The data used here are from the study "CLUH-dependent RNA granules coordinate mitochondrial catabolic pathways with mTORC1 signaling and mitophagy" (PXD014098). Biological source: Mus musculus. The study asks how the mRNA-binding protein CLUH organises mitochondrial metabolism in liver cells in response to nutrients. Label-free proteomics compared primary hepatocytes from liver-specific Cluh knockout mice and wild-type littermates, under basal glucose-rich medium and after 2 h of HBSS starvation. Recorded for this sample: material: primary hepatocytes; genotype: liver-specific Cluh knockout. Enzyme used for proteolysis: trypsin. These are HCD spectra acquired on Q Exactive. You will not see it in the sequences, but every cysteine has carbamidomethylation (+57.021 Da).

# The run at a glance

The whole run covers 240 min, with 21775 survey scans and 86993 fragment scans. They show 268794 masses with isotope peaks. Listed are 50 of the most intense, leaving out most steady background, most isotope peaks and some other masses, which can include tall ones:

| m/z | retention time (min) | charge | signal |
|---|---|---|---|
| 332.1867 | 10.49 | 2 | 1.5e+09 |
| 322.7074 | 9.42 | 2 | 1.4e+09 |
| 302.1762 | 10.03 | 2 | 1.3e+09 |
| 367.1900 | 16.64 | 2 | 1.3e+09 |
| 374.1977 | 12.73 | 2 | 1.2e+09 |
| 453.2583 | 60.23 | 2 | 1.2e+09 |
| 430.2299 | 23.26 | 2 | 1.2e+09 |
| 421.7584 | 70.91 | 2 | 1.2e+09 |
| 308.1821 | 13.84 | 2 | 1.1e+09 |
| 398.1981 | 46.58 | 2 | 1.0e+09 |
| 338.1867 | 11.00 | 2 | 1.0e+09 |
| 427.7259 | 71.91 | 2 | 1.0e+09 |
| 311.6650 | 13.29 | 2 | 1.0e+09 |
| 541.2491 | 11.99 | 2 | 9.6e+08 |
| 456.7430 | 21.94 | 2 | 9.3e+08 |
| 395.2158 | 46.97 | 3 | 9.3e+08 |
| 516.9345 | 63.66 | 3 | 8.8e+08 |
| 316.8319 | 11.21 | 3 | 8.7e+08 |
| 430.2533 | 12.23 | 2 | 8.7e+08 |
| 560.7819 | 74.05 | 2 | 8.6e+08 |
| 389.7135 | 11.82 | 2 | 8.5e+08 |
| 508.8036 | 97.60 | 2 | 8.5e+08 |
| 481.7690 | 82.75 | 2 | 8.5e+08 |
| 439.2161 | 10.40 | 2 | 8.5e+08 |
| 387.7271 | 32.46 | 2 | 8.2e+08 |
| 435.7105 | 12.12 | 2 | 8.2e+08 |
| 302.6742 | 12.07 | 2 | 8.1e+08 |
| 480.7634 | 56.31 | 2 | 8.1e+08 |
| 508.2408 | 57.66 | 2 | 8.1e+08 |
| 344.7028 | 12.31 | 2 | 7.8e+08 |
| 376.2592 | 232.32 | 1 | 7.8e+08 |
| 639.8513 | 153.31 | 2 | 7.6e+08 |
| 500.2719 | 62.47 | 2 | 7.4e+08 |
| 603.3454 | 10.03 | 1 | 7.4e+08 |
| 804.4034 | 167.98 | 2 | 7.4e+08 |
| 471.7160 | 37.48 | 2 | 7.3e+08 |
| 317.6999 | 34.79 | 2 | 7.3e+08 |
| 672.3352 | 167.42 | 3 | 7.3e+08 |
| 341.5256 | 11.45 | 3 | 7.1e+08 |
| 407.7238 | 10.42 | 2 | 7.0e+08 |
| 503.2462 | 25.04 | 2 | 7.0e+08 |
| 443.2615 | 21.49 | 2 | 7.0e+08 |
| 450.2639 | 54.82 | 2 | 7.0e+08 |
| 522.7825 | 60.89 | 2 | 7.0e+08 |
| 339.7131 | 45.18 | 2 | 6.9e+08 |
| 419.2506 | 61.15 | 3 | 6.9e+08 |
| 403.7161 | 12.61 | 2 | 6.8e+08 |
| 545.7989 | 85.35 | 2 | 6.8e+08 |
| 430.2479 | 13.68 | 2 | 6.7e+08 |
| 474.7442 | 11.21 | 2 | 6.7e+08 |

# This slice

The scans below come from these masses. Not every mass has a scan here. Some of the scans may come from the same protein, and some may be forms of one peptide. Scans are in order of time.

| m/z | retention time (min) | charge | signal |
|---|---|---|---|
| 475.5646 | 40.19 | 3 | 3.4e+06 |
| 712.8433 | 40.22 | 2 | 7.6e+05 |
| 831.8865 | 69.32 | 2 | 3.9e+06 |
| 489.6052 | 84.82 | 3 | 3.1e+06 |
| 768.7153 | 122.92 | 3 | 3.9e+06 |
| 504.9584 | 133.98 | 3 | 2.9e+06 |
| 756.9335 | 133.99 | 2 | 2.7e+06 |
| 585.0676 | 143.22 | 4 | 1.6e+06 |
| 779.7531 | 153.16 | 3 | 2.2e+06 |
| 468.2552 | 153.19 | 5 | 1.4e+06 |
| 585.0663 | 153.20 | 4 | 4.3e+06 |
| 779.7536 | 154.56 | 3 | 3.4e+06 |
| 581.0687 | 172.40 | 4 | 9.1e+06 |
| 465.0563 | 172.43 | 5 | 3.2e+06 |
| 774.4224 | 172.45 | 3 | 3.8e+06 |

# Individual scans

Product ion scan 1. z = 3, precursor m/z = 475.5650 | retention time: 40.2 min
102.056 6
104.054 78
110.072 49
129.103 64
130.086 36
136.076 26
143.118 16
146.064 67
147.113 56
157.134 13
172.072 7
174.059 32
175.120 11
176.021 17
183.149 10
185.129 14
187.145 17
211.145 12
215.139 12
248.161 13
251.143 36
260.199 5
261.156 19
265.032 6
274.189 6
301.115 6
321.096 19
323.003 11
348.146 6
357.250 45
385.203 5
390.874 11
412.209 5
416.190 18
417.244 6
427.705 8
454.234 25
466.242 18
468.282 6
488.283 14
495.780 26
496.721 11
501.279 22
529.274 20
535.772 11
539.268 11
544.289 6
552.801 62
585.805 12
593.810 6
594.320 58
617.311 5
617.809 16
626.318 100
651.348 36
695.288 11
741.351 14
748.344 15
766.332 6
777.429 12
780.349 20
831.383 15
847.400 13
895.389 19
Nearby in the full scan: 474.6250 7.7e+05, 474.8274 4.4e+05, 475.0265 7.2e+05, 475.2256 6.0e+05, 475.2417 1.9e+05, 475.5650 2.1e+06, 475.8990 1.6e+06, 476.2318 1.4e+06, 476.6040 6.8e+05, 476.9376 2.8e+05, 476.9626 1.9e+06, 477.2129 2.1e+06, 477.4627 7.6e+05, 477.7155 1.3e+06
Fragment matches:
E immonium: 102.056
M immonium: 104.054
H immonium: 110.072
y1-H2O: 129.103
y1-NH3: 130.086
a1: 146.064
y1: 147.113
b1: 174.059
int. PL-CO: 183.149
int. PL: 211.145
y2: 260.199
b2: 321.096
y3: 357.250
p-CH4SO 3+: 454.234
y4-H2O: 468.282
y9 2+: 495.780
y10-NH3 2+: 544.289
y10 2+: 552.801
y11-CH4SO 2+: 594.320
y11-H2O 2+: 617.311
y11-NH3 2+: 617.809
y11 2+: 626.318
y7: 777.429
Assignment: (ac)-MM(ox)NGRPGHEPLK - 0.99
Probable co-eluting peptide: NGEYALER [z=2] - b2 172.072, y1 175.120, b3 301.115, y3 417.244, y4 488.283, y5 651.348

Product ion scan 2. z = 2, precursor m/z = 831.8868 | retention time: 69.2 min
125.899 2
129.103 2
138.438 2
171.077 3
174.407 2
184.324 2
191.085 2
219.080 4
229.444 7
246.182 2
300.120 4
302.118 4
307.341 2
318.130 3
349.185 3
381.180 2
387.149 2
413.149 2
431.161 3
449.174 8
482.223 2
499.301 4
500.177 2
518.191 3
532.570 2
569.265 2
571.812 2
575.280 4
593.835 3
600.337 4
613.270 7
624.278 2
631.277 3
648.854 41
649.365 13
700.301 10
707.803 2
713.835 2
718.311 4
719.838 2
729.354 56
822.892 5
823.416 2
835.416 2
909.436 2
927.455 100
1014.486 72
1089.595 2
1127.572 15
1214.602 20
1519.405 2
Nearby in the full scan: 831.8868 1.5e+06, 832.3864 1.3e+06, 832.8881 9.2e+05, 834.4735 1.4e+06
Fragment matches:
a2: 191.085
b2: 219.080
int. STE-H2O: 300.120
b3-H2O: 302.118
int. STE: 318.130
y3: 349.185
int. PGPE: 381.180
b4-H2O: 431.161
b4: 449.174
b5-H2O: 518.191
y5: 575.280
b6-H2O: 631.277
b7-H2O: 718.311
y7: 729.354
y9: 927.455
y10: 1014.486
y11: 1127.572
y12: 1214.602
Assignment: MSTESLSPTPGPESSR - 0.99

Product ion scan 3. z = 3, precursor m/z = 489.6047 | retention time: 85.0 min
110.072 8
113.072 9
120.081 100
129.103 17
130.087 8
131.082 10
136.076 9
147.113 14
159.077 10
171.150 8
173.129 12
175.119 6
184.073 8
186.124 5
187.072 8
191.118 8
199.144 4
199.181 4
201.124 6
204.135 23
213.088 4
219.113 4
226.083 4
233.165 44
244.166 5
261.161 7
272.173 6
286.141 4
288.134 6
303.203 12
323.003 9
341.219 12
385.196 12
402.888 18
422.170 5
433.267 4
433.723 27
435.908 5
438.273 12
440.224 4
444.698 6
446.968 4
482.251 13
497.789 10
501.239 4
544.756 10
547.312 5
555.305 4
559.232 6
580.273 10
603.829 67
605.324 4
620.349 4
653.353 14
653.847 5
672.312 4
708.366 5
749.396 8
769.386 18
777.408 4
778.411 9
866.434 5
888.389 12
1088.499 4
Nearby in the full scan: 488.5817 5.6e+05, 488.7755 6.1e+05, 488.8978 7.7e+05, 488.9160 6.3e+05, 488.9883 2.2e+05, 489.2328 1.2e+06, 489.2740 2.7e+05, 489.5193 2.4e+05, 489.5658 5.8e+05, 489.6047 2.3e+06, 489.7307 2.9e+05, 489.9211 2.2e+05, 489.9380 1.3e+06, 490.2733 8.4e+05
Fragment matches:
F immonium: 120.081
y1-H2O: 129.103
y1-NH3: 130.087
y1: 147.113
int. SL-CO: 173.129
int. SL: 201.124
int. PD: 213.088
a2: 233.165
y2: 244.166
b2: 261.161
y3: 341.219
y11 3+: 402.888
y8 2+: 433.267
y4: 438.273
y9 2+: 497.789
y10 2+: 555.305
y11 2+: 603.829
Assignment: FLPDEARSLPPPK - 0.99

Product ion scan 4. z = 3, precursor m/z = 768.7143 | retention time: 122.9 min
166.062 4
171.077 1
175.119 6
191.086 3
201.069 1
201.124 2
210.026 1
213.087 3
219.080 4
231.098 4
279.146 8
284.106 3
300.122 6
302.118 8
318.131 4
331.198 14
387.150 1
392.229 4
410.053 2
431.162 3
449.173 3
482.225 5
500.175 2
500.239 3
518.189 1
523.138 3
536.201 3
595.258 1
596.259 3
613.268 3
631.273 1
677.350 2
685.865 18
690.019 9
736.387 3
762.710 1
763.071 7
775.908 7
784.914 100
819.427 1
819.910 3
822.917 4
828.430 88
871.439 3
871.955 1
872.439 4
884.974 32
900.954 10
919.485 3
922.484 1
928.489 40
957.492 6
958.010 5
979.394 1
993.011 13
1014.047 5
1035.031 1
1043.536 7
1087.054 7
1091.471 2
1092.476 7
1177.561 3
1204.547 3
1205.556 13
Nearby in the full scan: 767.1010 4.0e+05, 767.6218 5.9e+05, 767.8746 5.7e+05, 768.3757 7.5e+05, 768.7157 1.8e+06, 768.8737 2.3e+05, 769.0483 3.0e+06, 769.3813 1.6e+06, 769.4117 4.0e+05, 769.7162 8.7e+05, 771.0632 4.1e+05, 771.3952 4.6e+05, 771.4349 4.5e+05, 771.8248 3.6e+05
Fragment matches:
y1: 175.119
a2: 191.086
b2-H2O: 201.069
int. SL: 201.124
int. TE-H2O: 213.087
b2: 219.080
int. TE: 231.098
int. STE-H2O: 300.122
b3-H2O: 302.118
int. STE: 318.131
b4-H2O: 431.162
b4: 449.173
b5-H2O: 518.189
b5: 536.201
b6-H2O: 631.273
y12-NH3 2+: 677.350
y12 2+: 685.865
y13 2+: 736.387
p-H2O 3+: 762.710
y14-H2O 2+: 775.908
y14 2+: 784.914
y15-H2O 2+: 819.427
y15-NH3 2+: 819.910
y15 2+: 828.430
y16 2+: 884.974
y17-H2O 2+: 919.485
y17 2+: 928.489
y18 2+: 993.011
y19 2+: 1043.536
y20 2+: 1087.054
Assignment: MSTESLSPTPGPESSRWSLVR - 0.99

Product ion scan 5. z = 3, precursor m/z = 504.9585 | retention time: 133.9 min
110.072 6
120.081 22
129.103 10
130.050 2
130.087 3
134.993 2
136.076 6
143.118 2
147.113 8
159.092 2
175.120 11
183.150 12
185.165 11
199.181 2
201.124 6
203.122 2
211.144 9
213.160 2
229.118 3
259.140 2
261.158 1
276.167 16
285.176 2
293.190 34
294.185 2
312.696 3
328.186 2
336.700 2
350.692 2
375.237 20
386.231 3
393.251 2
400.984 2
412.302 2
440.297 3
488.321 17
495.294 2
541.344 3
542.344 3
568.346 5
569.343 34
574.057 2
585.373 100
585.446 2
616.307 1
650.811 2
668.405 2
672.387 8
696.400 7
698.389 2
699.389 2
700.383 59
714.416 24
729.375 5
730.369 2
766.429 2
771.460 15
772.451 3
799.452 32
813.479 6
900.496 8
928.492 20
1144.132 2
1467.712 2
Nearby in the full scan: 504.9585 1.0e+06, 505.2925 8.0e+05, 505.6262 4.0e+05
Fragment matches:
y1: 175.120
int. PL-CO: 183.150
int. VL-CO: 185.165
int. VT: 201.124
int. PL: 211.144
int. VL: 213.160
int. VE: 229.118
y2-NH3: 259.140
y2: 276.167
b5 2+: 285.176
y5 2+: 293.190
b6 2+: 350.692
y3: 375.237
a4: 412.302
b4: 440.297
y4: 488.321
a5: 541.344
y5-NH3: 568.346
b5: 569.343
y5: 585.373
a6: 672.387
y6-H2O: 696.400
b6: 700.383
y6: 714.416
a7: 771.460
b7: 799.452
y7: 813.479
a8: 900.496
b8: 928.492
Assignment: ARVLEMVEPLVTR - 0.99

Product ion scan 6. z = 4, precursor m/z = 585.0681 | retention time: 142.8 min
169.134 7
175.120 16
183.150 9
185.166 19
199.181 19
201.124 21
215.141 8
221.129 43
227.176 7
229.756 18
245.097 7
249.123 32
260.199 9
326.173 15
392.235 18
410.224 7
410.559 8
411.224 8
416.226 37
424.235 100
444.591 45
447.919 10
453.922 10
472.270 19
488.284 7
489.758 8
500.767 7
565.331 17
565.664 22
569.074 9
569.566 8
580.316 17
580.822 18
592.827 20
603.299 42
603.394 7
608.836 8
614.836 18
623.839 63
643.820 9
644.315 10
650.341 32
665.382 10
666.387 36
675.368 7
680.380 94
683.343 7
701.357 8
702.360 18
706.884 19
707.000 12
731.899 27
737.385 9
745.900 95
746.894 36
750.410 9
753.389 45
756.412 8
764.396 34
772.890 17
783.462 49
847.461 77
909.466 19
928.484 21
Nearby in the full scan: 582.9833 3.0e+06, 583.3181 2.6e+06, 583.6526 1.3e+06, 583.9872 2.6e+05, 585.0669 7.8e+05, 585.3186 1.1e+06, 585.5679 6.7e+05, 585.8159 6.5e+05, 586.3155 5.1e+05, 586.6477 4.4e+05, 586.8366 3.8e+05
Fragment matches:
int. SL: 201.124
int. TL: 215.141
int. PM(ox): 245.097
y2: 260.199
y7-CH4SO 2+: 392.235
int. PALE: 411.224
b11 3+: 416.226
y7 2+: 424.235
b12 3+: 453.922
y4-H2O: 472.270
y8 2+: 489.758
b10 2+: 580.316
b10 2+ iso1: 580.822
b11-H2O 2+: 614.836
b11 2+: 623.839
b12 2+: 680.380
int. PM(ox)LETL: 701.357
b13-NH3 2+: 737.385
b13 2+: 745.900
y6: 750.410
b7: 753.389
y7-CH4SO: 783.462
y7: 847.461
Assignment: ARPALEDLRHSLMPM(ox)LETLK - 0.90

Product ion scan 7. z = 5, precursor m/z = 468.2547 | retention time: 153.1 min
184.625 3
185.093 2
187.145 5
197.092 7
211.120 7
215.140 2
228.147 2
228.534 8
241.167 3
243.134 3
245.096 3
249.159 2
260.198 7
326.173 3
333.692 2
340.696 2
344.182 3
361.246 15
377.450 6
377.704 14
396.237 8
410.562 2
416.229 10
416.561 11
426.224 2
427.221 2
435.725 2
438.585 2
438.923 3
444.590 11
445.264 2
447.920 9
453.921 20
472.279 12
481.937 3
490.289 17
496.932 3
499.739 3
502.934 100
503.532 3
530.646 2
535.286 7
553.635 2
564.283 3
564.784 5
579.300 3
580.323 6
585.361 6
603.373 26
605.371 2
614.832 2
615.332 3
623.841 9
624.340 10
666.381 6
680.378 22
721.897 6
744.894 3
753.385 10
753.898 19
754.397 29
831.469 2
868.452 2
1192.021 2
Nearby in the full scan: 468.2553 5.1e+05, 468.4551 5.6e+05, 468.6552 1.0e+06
The same neutral mass as scan 6, at another charge, but 10 min later. A modification may sit on another residue here, which would move the fragments between the two sites. Shared peaks include scan 6's b7, b10 2+, b11 2+, b12 2+, b12 3+ and y2.
Fragment matches:
int. TL-CO: 187.145
b2-NH3: 211.120
int. TL: 215.140
b2: 228.147
int. LE: 243.134
int. M(ox)P: 245.096
y2: 260.198
int. LET-H2O: 326.173
int. LET: 344.182
y3: 361.246
b4: 396.237
b12 3+: 453.921
y4-H2O: 472.279
y4: 490.289
b13 3+: 502.934
b14 3+: 535.286
b10 2+: 580.323
y5-H2O: 585.361
y5: 603.373
b11-H2O 2+: 614.832
b11-NH3 2+: 615.332
b11 2+: 623.841
b11 2+ iso1: 624.340
b12 2+: 680.378
b13-H2O 2+: 744.894
b7: 753.385
b13 2+: 753.898
b13 2+ iso1: 754.397
y7: 831.469
Assignment: ARPALEDLRHSLM(ox)PMLETLK - 0.99

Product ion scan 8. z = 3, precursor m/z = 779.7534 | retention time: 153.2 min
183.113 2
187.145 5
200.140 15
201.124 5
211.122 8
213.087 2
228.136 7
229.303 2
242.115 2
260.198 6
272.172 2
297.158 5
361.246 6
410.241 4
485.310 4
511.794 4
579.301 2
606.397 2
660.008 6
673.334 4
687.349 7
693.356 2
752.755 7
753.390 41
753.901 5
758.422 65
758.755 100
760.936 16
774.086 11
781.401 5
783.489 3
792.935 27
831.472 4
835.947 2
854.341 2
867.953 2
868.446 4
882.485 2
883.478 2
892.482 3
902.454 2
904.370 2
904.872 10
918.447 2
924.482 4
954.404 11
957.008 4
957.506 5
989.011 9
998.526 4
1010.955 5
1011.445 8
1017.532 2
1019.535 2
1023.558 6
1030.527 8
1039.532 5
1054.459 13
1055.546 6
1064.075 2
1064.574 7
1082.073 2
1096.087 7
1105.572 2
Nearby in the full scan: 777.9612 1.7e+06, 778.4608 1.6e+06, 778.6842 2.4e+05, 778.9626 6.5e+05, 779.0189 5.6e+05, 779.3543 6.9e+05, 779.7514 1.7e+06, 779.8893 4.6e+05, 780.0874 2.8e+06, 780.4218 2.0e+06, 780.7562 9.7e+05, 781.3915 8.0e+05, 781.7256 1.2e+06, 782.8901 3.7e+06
Same neutral mass as scan 7, in a different charge state and at about the same time. Shared peaks include scan 7's b7, b13 2+, y2, y3 and y7.
Fragment matches:
b2-NH3: 211.122
y2: 260.198
y3: 361.246
b9 2+: 511.794
b7: 753.390
b13 2+: 753.901
p-CH4SO 3+: 758.422
p-CH4SO 3+ iso1: 758.755
y13-CH4SO 2+: 760.936
p-NH3 3+: 774.086
y13 2+: 792.935
y7: 831.472
b15 2+: 867.953
b16 2+: 924.482
b17 2+: 989.011
y17-NH3 2+: 998.526
y18-CH4SO 2+: 1023.558
b18-H2O 2+: 1030.527
b18 2+: 1039.532
y18 2+: 1055.546
b19 2+: 1096.087
Assignment: ARPALEDLRHSLM(ox)PMLETLK - 0.90

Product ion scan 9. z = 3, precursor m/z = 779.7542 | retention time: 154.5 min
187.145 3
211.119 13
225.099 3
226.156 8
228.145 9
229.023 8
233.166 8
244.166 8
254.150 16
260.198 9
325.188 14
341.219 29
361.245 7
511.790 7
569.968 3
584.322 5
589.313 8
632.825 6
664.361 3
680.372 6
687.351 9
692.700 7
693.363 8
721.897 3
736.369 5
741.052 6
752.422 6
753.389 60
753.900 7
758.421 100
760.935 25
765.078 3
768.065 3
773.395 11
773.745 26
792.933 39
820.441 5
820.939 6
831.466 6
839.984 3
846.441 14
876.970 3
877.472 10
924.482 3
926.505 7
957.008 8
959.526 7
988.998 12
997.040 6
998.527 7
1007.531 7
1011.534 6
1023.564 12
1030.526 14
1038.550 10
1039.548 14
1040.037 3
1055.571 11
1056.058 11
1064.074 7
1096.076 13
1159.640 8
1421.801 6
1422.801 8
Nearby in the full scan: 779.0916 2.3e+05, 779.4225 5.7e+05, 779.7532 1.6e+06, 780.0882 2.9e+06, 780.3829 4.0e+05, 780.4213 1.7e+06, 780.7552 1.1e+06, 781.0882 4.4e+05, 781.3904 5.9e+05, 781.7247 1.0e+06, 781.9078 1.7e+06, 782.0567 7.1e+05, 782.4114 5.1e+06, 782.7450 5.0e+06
The same precursor as scan 8. Recurring here: that scan's b16 2+, b17 2+, b18 2+, b19 2+, y2, y3, y7 and y13 2+.
Fragment matches:
b2-NH3: 211.119
b2: 228.145
y2: 260.198
y3: 361.245
b9 2+: 511.790
b12 2+: 680.372
b7-NH3: 736.369
b7: 753.389
b13 2+: 753.900
p-CH4SO 3+: 758.421
y13-CH4SO 2+: 760.935
p-H2O 3+: 773.745
y13 2+: 792.933
y7: 831.466
b16 2+: 924.482
b17 2+: 988.998
y17-NH3 2+: 998.527
b18-H2O 2+: 1030.526
b18 2+: 1039.548
y18 2+: 1055.571
b19 2+: 1096.076
b10: 1159.640
Assignment: ARPALEDLRHSLM(ox)PMLETLK - 0.99

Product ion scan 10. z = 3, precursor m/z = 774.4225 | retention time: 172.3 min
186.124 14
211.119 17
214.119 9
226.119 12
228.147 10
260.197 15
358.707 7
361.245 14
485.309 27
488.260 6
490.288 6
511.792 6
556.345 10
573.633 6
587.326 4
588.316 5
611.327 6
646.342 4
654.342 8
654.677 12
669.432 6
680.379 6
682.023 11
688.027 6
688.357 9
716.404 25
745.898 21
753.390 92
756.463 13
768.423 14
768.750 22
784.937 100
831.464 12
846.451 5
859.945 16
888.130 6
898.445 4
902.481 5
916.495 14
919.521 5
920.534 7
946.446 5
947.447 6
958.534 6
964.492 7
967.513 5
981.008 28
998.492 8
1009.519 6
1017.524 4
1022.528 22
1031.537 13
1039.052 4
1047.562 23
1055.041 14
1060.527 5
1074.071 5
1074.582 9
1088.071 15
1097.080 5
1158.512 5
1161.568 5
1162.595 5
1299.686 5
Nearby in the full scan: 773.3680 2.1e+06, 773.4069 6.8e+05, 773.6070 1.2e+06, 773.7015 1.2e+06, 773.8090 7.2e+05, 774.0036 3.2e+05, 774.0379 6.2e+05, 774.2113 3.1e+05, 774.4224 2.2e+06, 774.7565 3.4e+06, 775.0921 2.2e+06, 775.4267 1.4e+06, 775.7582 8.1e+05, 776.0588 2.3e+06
Compared with scan 7, this peptide measures about 15.99 Da lighter. Recurring here: scan 7's b2, b7, b12 2+, y2, y3, y4 and y7. Moved by the same mass, divided by the ion's charge: that scan's b13 2+ to 745.898.
Fragment matches:
b2-NH3: 211.119
b2: 228.147
y2: 260.197
y6-H2O 2+: 358.707
y3: 361.245
y4: 490.288
b9 2+: 511.792
b12 2+: 680.379
y6-H2O: 716.404
b13 2+: 745.898
b7: 753.390
p-H2O 3+: 768.423
p-NH3 3+: 768.750
y13 2+: 784.937
y7: 831.464
b15 2+: 859.945
b16 2+: 916.495
b17 2+: 981.008
b18-H2O 2+: 1022.528
b18 2+: 1031.537
y18-NH3 2+: 1039.052
y18 2+: 1047.562
b19 2+: 1088.071
y11: 1299.686
Assignment: ARPALEDLRHSLMPMLETLK - 0.99

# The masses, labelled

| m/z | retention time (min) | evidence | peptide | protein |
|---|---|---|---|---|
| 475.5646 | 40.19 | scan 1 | (ac)-MM(ox)NGRPGHEPLK | Ndufc2 |
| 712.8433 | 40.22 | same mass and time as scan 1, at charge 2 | (ac)-MM(ox)NGRPGHEPLK | Ndufc2 |
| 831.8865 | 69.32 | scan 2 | MSTESLSPTPGPESSR | Apoc4 |
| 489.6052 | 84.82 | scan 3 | FLPDEARSLPPPK | Ndufc2 |
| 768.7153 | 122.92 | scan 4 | MSTESLSPTPGPESSRWSLVR | Apoc4 |
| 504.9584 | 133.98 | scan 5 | ARVLEMVEPLVTR | Apoc4 |
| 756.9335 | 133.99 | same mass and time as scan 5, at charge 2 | ARVLEMVEPLVTR | Apoc4 |
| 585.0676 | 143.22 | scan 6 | ARPALEDLRHSLMPM(ox)LETLK | Apoa1 |
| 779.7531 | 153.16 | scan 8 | ARPALEDLRHSLM(ox)PMLETLK | Apoa1 |
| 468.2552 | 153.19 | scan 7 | ARPALEDLRHSLM(ox)PMLETLK | Apoa1 |
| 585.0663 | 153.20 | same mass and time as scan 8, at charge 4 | ARPALEDLRHSLM(ox)PMLETLK | Apoa1 |
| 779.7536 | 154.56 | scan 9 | ARPALEDLRHSLM(ox)PMLETLK | Apoa1 |
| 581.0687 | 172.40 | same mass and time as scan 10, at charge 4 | ARPALEDLRHSLMPMLETLK | Apoa1 |
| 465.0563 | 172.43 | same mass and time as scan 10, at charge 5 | ARPALEDLRHSLMPMLETLK | Apoa1 |
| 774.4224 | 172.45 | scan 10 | ARPALEDLRHSLMPMLETLK | Apoa1 |

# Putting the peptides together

- Scans 1 and 3: 2 peptides of NADH dehydrogenase [ubiquinone] 1 subunit C2 (Ndufc2, Q9CQ54). These scans cover residues 1-25 of its 120 residues.
- Scans 2, 4 and 5: 3 peptides of Apolipoprotein C-IV (Apoc4, Q61268). These scans cover residues 28-61 of its 124 residues.